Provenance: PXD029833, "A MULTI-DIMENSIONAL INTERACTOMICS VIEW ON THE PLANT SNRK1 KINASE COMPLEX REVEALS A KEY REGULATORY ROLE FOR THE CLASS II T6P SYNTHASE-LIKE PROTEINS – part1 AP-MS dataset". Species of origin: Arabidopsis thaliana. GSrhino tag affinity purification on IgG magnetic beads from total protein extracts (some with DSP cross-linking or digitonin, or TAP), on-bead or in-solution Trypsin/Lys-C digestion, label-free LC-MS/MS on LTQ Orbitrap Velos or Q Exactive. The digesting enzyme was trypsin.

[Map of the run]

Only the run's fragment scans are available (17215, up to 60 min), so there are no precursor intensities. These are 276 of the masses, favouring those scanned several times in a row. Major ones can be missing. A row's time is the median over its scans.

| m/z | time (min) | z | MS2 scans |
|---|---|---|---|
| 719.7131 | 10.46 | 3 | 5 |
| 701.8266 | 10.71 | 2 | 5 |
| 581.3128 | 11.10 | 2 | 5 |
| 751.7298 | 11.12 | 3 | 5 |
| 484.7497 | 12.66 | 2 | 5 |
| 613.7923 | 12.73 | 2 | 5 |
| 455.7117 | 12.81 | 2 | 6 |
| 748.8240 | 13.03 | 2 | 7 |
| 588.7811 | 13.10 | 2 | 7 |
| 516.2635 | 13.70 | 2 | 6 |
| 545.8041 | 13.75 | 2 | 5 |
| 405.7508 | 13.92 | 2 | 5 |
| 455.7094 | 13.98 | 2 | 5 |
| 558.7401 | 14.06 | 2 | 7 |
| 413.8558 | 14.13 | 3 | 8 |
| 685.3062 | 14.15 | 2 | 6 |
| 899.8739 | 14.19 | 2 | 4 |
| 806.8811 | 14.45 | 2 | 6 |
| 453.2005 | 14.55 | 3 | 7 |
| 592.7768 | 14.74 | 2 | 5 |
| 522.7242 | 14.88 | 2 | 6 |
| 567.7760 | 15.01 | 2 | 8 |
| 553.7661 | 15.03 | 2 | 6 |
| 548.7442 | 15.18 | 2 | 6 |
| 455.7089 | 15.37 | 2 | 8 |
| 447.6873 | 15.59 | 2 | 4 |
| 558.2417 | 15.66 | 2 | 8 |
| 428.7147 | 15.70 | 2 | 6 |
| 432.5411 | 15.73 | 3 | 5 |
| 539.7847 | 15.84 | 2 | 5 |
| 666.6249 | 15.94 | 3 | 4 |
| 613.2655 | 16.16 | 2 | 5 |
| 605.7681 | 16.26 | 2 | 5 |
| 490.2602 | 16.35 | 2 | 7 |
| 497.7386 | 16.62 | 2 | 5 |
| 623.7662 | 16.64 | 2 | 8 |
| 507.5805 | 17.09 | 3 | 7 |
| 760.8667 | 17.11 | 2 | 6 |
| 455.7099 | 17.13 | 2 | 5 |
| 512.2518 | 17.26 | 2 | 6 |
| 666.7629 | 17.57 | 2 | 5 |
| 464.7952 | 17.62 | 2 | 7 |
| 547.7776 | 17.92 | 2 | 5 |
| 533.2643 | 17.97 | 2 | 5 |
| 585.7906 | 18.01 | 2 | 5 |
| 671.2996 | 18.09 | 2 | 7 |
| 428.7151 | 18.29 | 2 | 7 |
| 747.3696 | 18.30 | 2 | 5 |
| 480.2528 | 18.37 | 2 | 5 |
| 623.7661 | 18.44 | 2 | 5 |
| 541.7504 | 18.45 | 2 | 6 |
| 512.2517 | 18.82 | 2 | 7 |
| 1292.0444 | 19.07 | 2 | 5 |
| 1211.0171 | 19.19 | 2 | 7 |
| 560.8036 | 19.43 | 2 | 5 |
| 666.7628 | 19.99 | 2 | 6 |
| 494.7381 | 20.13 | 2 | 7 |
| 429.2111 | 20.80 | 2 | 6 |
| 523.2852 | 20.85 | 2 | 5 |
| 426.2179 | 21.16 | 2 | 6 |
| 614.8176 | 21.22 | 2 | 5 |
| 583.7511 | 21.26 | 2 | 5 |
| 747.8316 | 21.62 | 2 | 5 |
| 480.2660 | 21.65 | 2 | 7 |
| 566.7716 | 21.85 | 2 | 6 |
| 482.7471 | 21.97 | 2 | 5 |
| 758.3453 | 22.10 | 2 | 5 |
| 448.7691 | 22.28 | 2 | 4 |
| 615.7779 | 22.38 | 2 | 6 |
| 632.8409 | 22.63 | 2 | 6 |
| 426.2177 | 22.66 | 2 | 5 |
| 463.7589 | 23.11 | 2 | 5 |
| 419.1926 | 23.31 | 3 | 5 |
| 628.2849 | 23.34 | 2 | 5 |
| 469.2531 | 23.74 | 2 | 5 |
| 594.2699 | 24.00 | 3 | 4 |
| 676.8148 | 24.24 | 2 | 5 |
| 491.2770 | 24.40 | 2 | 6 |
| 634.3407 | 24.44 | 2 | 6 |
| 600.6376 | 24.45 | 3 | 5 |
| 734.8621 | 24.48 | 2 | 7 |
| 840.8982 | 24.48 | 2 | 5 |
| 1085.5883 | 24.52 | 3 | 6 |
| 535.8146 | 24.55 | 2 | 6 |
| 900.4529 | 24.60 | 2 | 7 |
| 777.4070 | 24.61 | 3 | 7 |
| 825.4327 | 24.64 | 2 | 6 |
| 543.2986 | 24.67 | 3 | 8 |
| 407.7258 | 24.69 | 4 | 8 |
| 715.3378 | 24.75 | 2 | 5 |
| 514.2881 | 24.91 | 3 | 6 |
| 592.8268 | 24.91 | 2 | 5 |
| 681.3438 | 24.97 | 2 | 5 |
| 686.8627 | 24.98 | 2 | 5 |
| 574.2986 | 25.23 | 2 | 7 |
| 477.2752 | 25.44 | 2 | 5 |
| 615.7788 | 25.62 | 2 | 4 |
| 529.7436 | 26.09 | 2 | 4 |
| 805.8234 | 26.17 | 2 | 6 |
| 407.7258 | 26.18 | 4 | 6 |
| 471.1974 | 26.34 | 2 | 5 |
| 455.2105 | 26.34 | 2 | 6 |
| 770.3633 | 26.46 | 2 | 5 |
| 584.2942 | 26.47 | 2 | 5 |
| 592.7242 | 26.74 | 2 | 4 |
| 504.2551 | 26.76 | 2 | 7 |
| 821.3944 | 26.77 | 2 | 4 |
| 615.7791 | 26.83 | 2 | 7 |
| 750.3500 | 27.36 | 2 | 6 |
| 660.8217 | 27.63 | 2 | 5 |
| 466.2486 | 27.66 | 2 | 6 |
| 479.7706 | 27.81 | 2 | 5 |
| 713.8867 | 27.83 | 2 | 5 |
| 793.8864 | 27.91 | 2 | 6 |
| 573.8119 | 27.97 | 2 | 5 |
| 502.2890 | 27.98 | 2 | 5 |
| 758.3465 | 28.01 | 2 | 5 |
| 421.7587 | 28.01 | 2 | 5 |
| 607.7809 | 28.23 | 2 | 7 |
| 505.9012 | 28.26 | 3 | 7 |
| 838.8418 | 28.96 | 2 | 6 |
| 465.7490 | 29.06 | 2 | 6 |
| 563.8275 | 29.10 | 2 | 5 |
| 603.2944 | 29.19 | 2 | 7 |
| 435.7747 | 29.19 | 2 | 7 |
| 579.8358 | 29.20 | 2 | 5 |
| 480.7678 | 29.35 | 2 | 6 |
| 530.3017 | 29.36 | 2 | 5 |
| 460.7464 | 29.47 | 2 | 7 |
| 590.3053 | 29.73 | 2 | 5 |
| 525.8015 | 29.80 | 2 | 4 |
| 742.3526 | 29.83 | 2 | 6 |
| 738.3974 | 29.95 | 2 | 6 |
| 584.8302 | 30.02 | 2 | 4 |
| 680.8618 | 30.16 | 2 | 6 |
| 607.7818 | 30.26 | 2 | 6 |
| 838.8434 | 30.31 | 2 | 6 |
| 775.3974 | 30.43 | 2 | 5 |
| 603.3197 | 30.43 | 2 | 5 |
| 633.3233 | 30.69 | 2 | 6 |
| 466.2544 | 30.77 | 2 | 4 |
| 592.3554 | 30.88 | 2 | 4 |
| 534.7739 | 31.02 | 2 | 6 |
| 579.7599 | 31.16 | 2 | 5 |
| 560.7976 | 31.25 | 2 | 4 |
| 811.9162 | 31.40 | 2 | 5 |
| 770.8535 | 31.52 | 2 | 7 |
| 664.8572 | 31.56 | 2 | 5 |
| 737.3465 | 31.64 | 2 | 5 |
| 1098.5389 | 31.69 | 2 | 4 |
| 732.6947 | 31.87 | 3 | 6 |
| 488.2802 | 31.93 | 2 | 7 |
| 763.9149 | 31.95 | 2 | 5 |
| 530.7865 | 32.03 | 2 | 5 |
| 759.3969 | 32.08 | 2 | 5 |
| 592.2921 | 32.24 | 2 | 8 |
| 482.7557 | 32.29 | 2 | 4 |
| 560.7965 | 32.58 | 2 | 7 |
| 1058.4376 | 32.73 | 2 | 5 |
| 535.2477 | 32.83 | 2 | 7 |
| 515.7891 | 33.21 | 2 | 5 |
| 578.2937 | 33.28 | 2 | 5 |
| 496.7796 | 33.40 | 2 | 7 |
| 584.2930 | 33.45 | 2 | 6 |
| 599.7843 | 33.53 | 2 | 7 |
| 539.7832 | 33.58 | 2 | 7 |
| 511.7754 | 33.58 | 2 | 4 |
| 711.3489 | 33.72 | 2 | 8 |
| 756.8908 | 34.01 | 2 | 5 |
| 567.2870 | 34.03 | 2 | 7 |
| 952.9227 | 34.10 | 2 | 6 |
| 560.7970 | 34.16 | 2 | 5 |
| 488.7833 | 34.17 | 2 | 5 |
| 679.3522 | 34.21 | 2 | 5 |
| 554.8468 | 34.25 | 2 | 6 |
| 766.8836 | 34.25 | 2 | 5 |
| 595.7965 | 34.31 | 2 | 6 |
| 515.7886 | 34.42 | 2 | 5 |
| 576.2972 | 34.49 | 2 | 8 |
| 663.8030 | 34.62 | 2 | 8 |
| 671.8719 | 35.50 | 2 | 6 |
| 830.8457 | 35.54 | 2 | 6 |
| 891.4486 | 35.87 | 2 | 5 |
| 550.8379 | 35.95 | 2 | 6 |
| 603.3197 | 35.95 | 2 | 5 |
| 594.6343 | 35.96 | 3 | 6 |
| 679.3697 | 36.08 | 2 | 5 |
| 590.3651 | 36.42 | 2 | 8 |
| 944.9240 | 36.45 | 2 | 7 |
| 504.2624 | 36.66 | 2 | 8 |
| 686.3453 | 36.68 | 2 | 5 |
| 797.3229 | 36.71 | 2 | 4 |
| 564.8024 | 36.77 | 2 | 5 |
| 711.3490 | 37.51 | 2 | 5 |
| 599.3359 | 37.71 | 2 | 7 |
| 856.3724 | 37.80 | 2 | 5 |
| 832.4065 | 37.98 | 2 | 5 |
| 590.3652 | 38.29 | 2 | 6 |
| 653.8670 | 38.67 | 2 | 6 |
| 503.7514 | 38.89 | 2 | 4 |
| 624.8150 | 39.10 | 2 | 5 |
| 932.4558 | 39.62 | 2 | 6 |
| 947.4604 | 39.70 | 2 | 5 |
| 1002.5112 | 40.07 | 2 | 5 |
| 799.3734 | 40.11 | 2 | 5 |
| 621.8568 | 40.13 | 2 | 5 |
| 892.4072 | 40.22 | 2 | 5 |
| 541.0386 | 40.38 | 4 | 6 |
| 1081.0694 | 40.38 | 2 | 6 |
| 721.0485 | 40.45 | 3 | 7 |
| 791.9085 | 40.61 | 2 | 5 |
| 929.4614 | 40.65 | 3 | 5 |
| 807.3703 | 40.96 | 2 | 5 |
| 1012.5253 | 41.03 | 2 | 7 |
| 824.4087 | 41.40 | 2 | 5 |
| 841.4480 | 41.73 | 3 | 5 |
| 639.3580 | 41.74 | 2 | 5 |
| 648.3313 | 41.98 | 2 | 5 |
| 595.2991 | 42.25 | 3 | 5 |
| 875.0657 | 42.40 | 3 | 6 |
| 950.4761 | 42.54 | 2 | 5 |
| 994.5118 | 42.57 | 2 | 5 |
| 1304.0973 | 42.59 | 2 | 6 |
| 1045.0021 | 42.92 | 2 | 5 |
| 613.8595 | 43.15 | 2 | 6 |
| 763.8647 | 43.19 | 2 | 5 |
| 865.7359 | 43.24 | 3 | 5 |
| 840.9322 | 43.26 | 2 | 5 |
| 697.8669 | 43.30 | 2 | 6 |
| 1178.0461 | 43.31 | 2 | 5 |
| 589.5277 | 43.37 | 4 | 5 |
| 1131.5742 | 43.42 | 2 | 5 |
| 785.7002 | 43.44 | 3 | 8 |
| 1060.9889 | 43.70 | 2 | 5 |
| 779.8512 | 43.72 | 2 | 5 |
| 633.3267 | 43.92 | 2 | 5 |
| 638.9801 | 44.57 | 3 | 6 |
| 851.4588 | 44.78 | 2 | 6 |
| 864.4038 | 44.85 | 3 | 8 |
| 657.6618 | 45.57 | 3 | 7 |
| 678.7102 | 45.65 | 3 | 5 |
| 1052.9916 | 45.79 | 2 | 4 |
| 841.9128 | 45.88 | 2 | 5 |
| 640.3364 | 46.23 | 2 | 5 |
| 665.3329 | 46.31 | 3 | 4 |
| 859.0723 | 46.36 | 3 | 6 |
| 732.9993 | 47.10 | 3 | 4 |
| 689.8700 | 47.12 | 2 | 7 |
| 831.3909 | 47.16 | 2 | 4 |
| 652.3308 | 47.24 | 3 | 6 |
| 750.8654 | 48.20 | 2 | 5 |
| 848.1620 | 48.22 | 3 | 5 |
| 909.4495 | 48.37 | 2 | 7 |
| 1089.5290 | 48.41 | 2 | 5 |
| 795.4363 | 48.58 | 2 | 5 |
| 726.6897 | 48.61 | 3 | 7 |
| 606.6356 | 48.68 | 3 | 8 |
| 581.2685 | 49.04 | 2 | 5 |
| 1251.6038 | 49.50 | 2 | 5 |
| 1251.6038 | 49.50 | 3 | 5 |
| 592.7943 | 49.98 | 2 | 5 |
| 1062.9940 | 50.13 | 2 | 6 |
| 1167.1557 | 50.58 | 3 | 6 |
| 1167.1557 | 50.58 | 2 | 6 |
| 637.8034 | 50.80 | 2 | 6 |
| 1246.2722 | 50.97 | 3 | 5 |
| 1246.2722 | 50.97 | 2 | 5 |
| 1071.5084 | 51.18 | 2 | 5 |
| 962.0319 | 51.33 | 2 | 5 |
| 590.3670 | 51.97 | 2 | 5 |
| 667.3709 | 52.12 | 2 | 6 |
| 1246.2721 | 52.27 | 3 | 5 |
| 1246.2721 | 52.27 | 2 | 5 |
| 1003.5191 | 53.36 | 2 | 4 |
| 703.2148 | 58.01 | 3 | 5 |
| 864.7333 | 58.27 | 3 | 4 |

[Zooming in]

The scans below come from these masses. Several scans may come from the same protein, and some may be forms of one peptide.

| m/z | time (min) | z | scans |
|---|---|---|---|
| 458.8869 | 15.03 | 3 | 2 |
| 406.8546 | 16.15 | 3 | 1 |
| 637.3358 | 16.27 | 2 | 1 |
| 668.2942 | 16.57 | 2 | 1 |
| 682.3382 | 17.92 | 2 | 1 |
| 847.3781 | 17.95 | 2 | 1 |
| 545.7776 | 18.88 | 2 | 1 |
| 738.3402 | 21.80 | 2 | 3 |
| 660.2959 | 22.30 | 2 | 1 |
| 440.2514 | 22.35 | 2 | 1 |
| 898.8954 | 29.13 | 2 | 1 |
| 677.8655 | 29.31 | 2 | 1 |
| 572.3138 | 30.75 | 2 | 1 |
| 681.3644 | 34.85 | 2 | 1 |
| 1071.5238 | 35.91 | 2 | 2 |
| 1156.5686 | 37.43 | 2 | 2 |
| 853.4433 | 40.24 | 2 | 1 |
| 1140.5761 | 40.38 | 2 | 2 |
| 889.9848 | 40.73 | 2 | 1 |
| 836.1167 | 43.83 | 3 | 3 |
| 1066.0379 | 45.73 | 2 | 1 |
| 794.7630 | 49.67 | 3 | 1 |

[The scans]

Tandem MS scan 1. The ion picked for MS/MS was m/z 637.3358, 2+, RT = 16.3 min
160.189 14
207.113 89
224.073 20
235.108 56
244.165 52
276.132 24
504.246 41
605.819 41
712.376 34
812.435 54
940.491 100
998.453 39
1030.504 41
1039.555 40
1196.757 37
Match: SFVQNSRPNPK (prob. 90%)
Annotation: 207.11 a2; 235.11 b2; 244.17 y2; 812.44 y7; 940.49 y8; 1030.50 b9; 1039.56 y9

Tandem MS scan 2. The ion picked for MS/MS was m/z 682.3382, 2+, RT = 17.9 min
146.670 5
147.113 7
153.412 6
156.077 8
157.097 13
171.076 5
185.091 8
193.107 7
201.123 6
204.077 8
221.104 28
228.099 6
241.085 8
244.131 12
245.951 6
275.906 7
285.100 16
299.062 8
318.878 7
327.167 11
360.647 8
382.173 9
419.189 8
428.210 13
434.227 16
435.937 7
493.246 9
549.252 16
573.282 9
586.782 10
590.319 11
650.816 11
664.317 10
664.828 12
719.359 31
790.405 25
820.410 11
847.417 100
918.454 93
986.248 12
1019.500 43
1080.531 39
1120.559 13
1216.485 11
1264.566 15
Match: VGSTTAGAGIDSAEK (prob. 99%)
Annotation: 147.11 y1; 157.10 b2; 244.13 b3; 327.17 b4-18; 428.21 b5-18; 434.23 y4; 549.25 y5; 719.36 y7; 847.42 y9; 918.45 y10; 1019.50 y11; 1120.56 y12

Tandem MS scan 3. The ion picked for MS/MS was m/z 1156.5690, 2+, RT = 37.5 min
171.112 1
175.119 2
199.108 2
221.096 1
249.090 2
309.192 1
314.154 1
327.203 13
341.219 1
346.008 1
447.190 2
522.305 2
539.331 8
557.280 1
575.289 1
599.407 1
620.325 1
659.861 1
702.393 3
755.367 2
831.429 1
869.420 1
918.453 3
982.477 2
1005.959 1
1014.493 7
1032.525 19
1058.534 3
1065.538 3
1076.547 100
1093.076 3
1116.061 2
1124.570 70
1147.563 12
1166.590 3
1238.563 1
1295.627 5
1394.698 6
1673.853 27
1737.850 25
Match: M[+15.9949]TPTKPM[+15.9949]VVETFSEYPPLGR (prob. 99%)
Annotation: 175.12 y1; 221.10 a2; 249.09 b2; 309.19 internal-PTK-18; 327.20 internal-PTK; 447.19 b4; 522.31 y5-17; 539.33 y5; 557.28 b5-18; 575.29 b5; 702.39 y6; 831.43 y7; 869.42 y15^2; 918.45 b8; 1032.53 y18^2; 1065.54 y9; 1124.57 precursor-64^2; 1147.56 precursor-18^2; 1166.59 y10; 1295.63 y11; 1394.70 y12; 1673.85 y15-64; 1737.85 y15

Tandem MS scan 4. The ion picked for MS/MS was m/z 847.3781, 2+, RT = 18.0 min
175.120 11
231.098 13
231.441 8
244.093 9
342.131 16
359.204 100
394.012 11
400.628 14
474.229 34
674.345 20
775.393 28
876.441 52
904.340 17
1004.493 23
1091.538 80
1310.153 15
Match: EETNESQTTSIDPSR (prob. 99%)
Annotation: 175.12 y1; 231.10 a2; 244.09 internal-NE; 342.13 b3-18; 359.20 y3; 474.23 y4; 674.35 y6; 775.39 y7; 876.44 y8; 1004.49 y9; 1091.54 y10

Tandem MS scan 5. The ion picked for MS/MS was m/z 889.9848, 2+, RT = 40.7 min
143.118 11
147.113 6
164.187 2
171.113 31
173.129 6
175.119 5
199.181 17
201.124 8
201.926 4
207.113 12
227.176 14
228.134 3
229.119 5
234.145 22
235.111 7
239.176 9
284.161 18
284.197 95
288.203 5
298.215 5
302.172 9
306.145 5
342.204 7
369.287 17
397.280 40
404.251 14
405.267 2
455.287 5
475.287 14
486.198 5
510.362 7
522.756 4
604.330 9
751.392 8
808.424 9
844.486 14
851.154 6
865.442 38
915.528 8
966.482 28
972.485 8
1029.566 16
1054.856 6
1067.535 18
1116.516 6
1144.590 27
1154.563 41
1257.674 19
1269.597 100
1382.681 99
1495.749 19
Match: AVLIIDSTTGGFEAGISK (prob. 99%)
Annotation: 143.12 a2; 147.11 y1; 171.11 b2; 173.13 internal-IS-28; 199.18 internal-LI-28; 201.12 internal-IS; 227.18 internal-LI; 229.12 internal-ID; 234.15 y2; 284.20 b3; 342.20 internal-IID; 369.29 a4; 397.28 b4; 404.25 y4; 455.29 internal-LIID; 475.29 y5; 510.36 b5; 604.33 y6; 751.39 y7; 808.42 y8; 865.44 y9; 966.48 y10; 1067.54 y11; 1154.56 y12; 1269.60 y13; 1382.68 y14; 1495.75 y15

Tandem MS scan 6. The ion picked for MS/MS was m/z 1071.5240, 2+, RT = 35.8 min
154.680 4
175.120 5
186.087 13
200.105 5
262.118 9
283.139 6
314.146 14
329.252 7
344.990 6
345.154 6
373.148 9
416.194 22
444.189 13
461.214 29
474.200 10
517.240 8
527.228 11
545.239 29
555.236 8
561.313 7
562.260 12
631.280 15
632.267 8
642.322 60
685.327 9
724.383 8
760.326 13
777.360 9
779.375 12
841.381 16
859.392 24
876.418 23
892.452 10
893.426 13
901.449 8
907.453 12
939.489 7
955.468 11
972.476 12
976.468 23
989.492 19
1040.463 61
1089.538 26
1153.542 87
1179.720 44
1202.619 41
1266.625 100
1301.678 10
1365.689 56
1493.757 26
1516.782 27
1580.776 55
Match: GAANFTSQVIIM[+15.9949]NHPGQIGNG (prob. 99%)
Annotation: 186.09 internal-AN; 200.11 b3; 262.12 internal-NF; 283.14 internal-PGQ; 314.15 b4; 444.19 b5-17; 461.21 b5; 545.24 b6-17; 562.26 b6; 631.28 b7-18; 632.27 b7-17; 642.32 y7; 760.33 b8-17; 777.36 b8; 779.38 y8; 859.39 b9-17; 876.42 b9; 893.43 y9; 972.48 b10-17; 989.49 b10; 1040.46 y10; 1089.54 y11-64; 1153.54 y11; 1202.62 y12-64; 1266.63 y12; 1365.69 y13; 1493.76 y14; 1516.78 y15-64; 1580.78 y15

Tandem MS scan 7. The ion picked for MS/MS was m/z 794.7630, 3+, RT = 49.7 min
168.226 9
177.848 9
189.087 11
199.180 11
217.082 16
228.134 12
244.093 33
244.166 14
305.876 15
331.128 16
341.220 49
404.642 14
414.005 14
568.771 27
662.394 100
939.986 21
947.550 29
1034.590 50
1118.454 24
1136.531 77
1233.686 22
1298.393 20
Match: SENAEAAHVLNVLSATIPFLSAK (prob. 90%)
Annotation: 189.09 a2; 217.08 b2; 228.13 internal-LN; 244.09 internal-EN; 331.13 b3; 568.77 b11^2; 662.39 y6; 947.55 y9; 1034.59 y10; 1136.53 b11

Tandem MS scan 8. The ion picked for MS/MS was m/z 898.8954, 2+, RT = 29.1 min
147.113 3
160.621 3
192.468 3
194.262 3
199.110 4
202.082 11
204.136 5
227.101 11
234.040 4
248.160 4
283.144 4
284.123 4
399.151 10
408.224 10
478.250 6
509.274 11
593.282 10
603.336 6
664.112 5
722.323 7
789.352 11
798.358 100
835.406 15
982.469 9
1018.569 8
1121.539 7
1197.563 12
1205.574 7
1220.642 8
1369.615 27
Match: SNPEGDSQFLEDETTK (prob. 99%)
Annotation: 147.11 y1; 202.08 b2; 227.10 internal-PE; 248.16 y2; 284.12 internal-PEG; 399.15 internal-PEGD; 478.25 y4; 593.28 y5; 722.32 y6; 789.35 y14-18^2; 798.36 y14^2; 835.41 y7; 982.47 y8; 1197.56 y10; 1369.62 y12

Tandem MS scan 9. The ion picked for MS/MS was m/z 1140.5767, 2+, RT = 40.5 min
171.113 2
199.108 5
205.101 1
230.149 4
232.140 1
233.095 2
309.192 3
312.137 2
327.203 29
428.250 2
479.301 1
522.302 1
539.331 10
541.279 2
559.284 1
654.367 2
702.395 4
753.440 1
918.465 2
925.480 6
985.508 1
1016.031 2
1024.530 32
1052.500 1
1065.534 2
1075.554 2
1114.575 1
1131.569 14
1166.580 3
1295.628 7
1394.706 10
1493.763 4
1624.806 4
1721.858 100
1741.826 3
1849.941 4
Against scan 3, this peptide measures about 31.98 Da lighter. The peaks in common include scan 3's y5, y6, y9, y10, y11 and y12.
Match: MTPTKPMVVETFSEYPPLGR (prob. 99%)
Annotation: 171.11 internal-LG; 199.11 internal-TP; 205.10 a2; 230.15 internal-TK; 232.14 y2; 233.10 b2; 309.19 internal-PTK-18; 312.14 b3-18; 327.20 internal-PTK; 428.25 internal-TPTK; 522.30 y5-17; 539.33 y5; 541.28 b5-18; 559.28 b5; 654.37 internal-PTKPMV; 702.40 y6; 918.47 y8; 925.48 y16^2; 985.51 b9; 1016.03 y18-17^2; 1024.53 y18^2; 1065.53 y9; 1114.58 b10; 1131.57 precursor-18^2; 1166.58 y10; 1295.63 y11; 1394.71 y12; 1493.76 y13; 1624.81 y14; 1721.86 y15; 1741.83 b15; 1849.94 y16

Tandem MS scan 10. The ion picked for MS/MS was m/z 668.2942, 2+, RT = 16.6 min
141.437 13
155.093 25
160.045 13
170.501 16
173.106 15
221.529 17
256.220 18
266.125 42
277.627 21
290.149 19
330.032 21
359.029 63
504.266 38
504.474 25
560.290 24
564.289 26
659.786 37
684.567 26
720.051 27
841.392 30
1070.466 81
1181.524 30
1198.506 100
Match: HQDNNYGGFQR (prob. 90%)
Annotation: 266.13 b2; 564.29 y5; 659.79 precursor-17^2; 841.39 y7; 1070.47 y9

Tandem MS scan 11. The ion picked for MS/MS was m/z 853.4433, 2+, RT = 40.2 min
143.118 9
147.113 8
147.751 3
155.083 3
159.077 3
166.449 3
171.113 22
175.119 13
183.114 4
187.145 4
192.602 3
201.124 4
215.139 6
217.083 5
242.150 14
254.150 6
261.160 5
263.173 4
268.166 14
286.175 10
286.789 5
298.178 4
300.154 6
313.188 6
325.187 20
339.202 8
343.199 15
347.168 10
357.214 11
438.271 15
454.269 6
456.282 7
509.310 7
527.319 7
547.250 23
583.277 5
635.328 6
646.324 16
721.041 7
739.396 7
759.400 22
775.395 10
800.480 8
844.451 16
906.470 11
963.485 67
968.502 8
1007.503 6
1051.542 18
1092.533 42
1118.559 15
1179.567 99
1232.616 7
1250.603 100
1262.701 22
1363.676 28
Match: AVATLASEGFLVAEGDR (prob. 99%)
Annotation: 143.12 a2; 159.08 internal-AS; 171.11 b2; 175.12 y1; 187.15 internal-TL-28; 215.14 internal-TL; 217.08 internal-SE; 242.15 b3; 261.16 internal-FL; 268.17 internal-ATL-18; 286.18 internal-ATL; 300.15 internal-VAE; 325.19 b4-18; 343.20 b4; 347.17 y3; 357.21 internal-ATLA; 438.27 b5-18; 456.28 b5; 509.31 b6-18; 527.32 b6; 547.25 y5; 759.40 y7; 906.47 y8; 963.49 y9; 1092.53 y10; 1179.57 y11; 1250.60 y12; 1363.68 y13

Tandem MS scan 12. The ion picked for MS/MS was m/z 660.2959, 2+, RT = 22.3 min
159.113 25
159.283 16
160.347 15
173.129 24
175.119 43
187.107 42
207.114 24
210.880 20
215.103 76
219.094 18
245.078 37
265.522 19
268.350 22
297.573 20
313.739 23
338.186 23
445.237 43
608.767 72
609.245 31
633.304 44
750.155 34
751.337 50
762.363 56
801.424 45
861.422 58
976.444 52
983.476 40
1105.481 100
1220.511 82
Match: VDEDVELDEEK (prob. 99%)
Annotation: 187.11 a2; 215.10 b2; 245.08 internal-DE; 633.30 y5; 762.36 y6; 861.42 y7; 976.44 y8; 1105.48 y9; 1220.51 y10

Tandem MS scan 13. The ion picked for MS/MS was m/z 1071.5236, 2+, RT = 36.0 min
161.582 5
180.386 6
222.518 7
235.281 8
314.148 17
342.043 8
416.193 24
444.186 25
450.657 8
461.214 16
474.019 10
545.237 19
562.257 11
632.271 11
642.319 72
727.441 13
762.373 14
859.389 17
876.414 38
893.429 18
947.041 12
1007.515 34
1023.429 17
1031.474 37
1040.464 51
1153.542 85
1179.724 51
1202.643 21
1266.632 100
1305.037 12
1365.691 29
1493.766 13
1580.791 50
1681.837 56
The same precursor as scan 6 and at about the same time. Recurring here: that scan's y7, y9, y10, y11, y12, y13, y14 and y15.
Match: GAANFTSQVIIM[+15.9949]NHPGQIGNG (prob. 99%)
Annotation: 314.15 b4; 444.19 b5-17; 461.21 b5; 545.24 b6-17; 562.26 b6; 632.27 b7-17; 642.32 y7; 859.39 b9-17; 876.41 b9; 893.43 y9; 1023.43 y10-17; 1040.46 y10; 1153.54 y11; 1266.63 y12; 1365.69 y13; 1493.77 y14; 1580.79 y15; 1681.84 y16

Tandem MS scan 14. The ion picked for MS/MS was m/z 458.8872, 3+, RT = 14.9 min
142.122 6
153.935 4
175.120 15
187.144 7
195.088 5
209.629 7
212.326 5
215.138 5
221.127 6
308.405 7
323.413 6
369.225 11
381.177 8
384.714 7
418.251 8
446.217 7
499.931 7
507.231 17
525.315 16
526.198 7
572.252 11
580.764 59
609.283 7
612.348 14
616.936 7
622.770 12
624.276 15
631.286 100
Match: ITFNNHDDSRR (prob. 98%)
Annotation: 175.12 y1; 187.14 a2; 209.63 y3^2; 215.14 b2; 418.25 y3; 507.23 y8^2; 572.25 y9-17^2; 580.76 y9^2; 622.77 y10-17^2; 631.29 y10^2
Another precursor seems to contribute: HGSDLNHSGVPPR [z=3] - 195.09 b2; 369.23 y3; 525.32 y5; 612.35 y6; 624.28 b6

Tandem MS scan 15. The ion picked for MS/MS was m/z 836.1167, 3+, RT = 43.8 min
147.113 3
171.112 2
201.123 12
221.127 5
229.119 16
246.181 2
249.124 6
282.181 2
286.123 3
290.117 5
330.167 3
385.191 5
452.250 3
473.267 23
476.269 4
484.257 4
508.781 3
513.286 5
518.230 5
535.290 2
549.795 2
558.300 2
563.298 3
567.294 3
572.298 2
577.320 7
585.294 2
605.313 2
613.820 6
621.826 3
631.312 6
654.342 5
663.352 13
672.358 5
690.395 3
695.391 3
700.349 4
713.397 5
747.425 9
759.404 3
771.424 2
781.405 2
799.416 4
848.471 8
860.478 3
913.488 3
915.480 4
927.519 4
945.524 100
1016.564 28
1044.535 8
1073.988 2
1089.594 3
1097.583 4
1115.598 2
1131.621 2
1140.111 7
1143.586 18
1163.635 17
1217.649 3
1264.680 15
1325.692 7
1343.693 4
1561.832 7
Match: VETGMIKPGMVVTFAPTGLTTEVK (prob. 99%)
Annotation: 147.11 y1; 171.11 internal-GL; 201.12 a2; 221.13 internal-TF-28; 229.12 b2; 246.18 y2; 249.12 internal-TF; 286.12 internal-PGM; 290.12 internal-TGM; 330.17 b3; 385.19 internal-PGMV; 473.27 y9^2; 476.27 y4; 484.26 internal-PGMVV; 508.78 y10^2; 518.23 b5; 563.30 b11-18^2; 572.30 b11^2; 577.32 y5; 621.83 b12^2; 631.31 b6; 663.35 b13-18^2; 672.36 b13^2; 690.40 y6; 747.43 y7; 759.40 b7; 781.41 b15^2; 848.47 y8; 913.49 b9; 927.52 y9-18; 945.52 y9; 1016.56 y10; 1044.54 b10; 1115.60 a11; 1143.59 b11; 1163.64 y11; 1264.68 y12; 1325.69 b13-18; 1343.69 b13; 1561.83 b15

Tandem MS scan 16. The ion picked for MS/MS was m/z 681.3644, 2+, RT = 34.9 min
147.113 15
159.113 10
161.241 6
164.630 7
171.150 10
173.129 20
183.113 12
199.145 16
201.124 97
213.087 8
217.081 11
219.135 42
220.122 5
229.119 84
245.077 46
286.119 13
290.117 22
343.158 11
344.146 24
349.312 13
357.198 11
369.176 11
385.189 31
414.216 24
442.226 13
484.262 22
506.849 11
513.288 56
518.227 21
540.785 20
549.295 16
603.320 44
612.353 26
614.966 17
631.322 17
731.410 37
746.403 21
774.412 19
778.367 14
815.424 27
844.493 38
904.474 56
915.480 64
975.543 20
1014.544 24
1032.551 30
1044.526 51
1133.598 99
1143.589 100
Against scan 15, this peptide measures about 1144.61 Da lighter. Shared peaks include scan 15's b2, b5, b6, b10 and b11.
Match: VETGMIKPGMVVT (prob. 99%)
Annotation: 171.15 internal-VV-28; 199.15 internal-VV; 201.12 a2; 219.14 y2; 229.12 b2; 290.12 internal-TGM; 357.20 y7-18^2; 369.18 b4-18; 385.19 internal-PGMV; 414.22 internal-KPGM; 484.26 internal-PGMVV; 518.23 b5; 603.32 y6; 631.32 b6; 731.41 y7; 844.49 y8; 975.54 y9; 1014.54 y10-18; 1032.55 y10; 1044.53 b10; 1133.60 y11; 1143.59 b11

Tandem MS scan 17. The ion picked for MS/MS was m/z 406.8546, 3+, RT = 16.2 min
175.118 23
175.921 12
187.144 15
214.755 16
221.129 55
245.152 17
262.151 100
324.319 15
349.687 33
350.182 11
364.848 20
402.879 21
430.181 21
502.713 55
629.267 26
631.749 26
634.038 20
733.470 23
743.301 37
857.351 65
Compared with scan 14, the neutral mass is about 156.10 Da lighter. Recurring here: that scan's y1. Moved by the same mass, divided by the ion's charge: scan 14's y3 to 262.15 (y2 here), y9^2 to 502.71 (y8^2 here).
Match: ITFNNHDDSR (prob. 99%)
Annotation: 175.12 y1; 187.14 a2; 262.15 y2; 502.71 y8^2; 629.27 y5; 743.30 y6; 857.35 y7

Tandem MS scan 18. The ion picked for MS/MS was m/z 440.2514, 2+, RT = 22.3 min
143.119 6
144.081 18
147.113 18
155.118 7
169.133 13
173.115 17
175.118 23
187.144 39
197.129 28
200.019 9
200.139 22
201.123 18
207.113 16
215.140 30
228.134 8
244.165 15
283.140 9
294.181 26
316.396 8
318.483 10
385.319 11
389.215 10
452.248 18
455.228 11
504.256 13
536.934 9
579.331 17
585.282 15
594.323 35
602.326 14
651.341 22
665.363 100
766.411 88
Match: ITAAASAFK (prob. 99%)
Annotation: 147.11 y1; 187.14 a2; 197.13 b2-18; 215.14 b2; 294.18 y2; 452.25 y4; 594.32 y6; 665.36 y7; 766.41 y8

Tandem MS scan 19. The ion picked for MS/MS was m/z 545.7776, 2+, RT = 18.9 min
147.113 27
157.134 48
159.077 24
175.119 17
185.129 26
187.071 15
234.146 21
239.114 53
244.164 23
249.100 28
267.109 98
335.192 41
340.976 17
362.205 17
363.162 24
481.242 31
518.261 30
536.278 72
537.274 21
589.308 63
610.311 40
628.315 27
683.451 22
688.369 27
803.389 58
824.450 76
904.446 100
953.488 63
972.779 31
Match: HETIFQTSK (prob. 99%)
Annotation: 147.11 y1; 234.15 y2; 239.11 a2; 249.10 b2-18; 267.11 b2; 335.19 y3; 362.21 y6^2; 481.24 b4; 537.27 precursor-17^2; 610.31 y5; 628.32 b5; 824.45 y7; 953.49 y8

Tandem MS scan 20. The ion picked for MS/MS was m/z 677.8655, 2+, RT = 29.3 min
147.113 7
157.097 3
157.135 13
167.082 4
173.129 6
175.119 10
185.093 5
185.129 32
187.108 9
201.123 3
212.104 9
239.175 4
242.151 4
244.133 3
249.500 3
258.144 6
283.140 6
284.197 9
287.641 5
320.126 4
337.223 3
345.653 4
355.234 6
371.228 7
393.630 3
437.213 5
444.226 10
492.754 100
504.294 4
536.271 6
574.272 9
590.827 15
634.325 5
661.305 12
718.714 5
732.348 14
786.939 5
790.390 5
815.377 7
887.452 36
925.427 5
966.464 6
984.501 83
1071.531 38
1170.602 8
Match: no reliable match

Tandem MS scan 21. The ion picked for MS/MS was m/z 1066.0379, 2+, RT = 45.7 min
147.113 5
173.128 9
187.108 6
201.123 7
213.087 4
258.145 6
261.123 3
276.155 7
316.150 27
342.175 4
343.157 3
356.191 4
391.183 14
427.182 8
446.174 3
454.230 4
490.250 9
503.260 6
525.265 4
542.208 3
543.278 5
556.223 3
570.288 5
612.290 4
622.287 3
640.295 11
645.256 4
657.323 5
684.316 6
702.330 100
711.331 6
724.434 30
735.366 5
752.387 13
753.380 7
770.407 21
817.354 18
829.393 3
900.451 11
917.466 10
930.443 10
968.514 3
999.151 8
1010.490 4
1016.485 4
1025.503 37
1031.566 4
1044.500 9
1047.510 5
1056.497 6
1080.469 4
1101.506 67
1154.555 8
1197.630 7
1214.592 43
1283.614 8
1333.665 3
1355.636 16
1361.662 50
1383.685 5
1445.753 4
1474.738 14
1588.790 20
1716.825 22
Match: SLDVGANLFIGNLDPDVDEK (prob. 99%)
Annotation: 147.11 y1; 173.13 a2; 201.12 b2; 213.09 internal-DP; 258.15 y2-18; 276.16 y2; 316.15 b3; 342.18 internal-VGAN; 356.19 internal-GANL; 391.18 y3; 427.18 internal-DPDV; 454.23 b5-18; 490.25 y4; 525.27 b6-18; 543.28 b6; 556.22 internal-PDVDE; 640.30 b7-17; 657.32 b7; 684.32 y6-18; 702.33 y6; 752.39 b8-18; 753.38 b8-17; 770.41 b8; 817.35 y7; 900.45 b9-17; 917.47 b9; 930.44 y8; 1044.50 y9; 1101.51 y10; 1214.59 y11; 1361.66 y12; 1474.74 y13; 1588.79 y14; 1716.83 y16

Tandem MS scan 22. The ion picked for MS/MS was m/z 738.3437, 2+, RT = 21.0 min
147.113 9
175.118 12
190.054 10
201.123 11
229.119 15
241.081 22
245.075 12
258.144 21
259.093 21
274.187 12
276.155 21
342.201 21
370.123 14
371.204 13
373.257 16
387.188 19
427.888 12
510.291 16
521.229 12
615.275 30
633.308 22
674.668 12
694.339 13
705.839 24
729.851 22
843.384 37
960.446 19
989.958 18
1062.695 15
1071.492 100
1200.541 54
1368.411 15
Match: RVDEDVELDEEK (prob. 99%)
Annotation: 147.11 y1; 201.12 internal-VE-28; 229.12 internal-VE; 241.08 internal-EE-18; 245.08 internal-DE; 258.14 y2-18; 259.09 internal-EE; 276.16 y2; 342.20 internal-VEL; 371.20 b3; 387.19 y3-18; 615.28 b5; 633.31 y5; 843.38 b7; 1071.49 b9; 1200.54 b10

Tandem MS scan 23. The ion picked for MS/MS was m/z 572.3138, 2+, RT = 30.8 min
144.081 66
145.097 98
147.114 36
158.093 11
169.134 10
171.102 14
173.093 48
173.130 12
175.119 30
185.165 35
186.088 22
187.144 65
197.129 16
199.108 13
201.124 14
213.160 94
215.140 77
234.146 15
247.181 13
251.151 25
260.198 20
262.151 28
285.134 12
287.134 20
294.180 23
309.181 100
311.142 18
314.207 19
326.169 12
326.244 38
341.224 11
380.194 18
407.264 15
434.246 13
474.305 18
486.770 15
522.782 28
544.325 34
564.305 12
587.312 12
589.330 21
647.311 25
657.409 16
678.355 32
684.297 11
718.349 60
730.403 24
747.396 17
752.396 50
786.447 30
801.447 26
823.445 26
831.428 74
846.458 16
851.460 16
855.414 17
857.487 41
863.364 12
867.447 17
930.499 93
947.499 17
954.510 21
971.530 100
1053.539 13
Match: TANAEIHLFK (prob. 99%)
Annotation: 145.10 a2; 147.11 y1; 173.09 b2; 287.13 b3; 294.18 y2; 380.19 internal-EIH; 407.26 y3; 544.33 y4; 657.41 y5; 786.45 y6; 857.49 y7; 954.51 y8-17; 971.53 y8

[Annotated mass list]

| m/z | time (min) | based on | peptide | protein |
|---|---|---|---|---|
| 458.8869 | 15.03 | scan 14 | ITFNNHDDSRR | EIF(ISO)4E |
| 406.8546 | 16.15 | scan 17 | ITFNNHDDSR | EIF(ISO)4E |
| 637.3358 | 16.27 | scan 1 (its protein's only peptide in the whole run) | SFVQNSRPNPK | RID1 (rests on one peptide) |
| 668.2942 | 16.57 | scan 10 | HQDNNYGGFQR | hypothetical protein (A0A7G2EW36) |
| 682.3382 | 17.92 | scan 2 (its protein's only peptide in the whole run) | VGSTTAGAGIDSAEK | SEC15B (rests on one peptide) |
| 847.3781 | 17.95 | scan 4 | EETNESQTTSIDPSR | hypothetical protein (A0A7G2F6V5) |
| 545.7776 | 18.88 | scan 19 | HETIFQTSK | EIF(ISO)4E |
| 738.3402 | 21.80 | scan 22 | RVDEDVELDEEK | MCM4 |
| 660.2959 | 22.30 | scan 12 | VDEDVELDEEK | MCM4 |
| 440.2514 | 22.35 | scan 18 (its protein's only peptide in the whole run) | ITAAASAFK | GET3C (rests on one peptide) |
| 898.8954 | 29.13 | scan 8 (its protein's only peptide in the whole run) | SNPEGDSQFLEDETTK | At3g20650 (rests on one peptide) |
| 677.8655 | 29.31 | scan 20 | no label | - |
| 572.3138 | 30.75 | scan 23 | TANAEIHLFK | EIF(ISO)4E |
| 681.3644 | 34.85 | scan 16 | VETGMIKPGMVVT | A1 |
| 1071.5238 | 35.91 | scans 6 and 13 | GAANFTSQVIIM[+15.9949]NHPGQIGNG | A1 |
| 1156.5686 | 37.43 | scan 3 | M[+15.9949]TPTKPM[+15.9949]VVETFSEYPPLGR | A1 |
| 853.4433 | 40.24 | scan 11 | AVATLASEGFLVAEGDR | MCM4 |
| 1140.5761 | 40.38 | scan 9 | MTPTKPMVVETFSEYPPLGR | A1 |
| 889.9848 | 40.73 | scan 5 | AVLIIDSTTGGFEAGISK | A1 |
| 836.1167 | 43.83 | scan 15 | VETGMIKPGMVVTFAPTGLTTEVK | A1 |
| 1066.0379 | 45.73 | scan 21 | SLDVGANLFIGNLDPDVDEK | Splicing factor 3B subunit 4 (Q8LAF1) |
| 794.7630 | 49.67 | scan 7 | SENAEAAHVLNVLSATIPFLSAK | hypothetical protein (A0A7G2F6V5) |

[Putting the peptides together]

- Scans 3, 5, 6, 9, 13, 15 and 16: 5 peptides of Elongation factor 1-alpha 1 (A1, P0DH99). These scans cover residues 112-129, 255-278, 324-344 and 392-411 of its 449 residues.
- Scans 4 and 7: 2 peptides of hypothetical protein (AT9943_LOCUS16453, A0A7G2F6V5). These scans cover residues 230-252 and 1034-1048 of its 1131 residues.
- Scans 11, 12 and 22: 3 peptides of DNA replication licensing factor MCM4 (MCM4, Q0WVF5). These scans cover residues 411-422 and 827-843 of its 847 residues.
- Scans 14, 17, 19 and 23: 4 peptides of Eukaryotic translation initiation factor isoform 4E (EIF(ISO)4E, O04663). These scans cover residues 66-74, 76-85 and 183-193 of its 198 residues.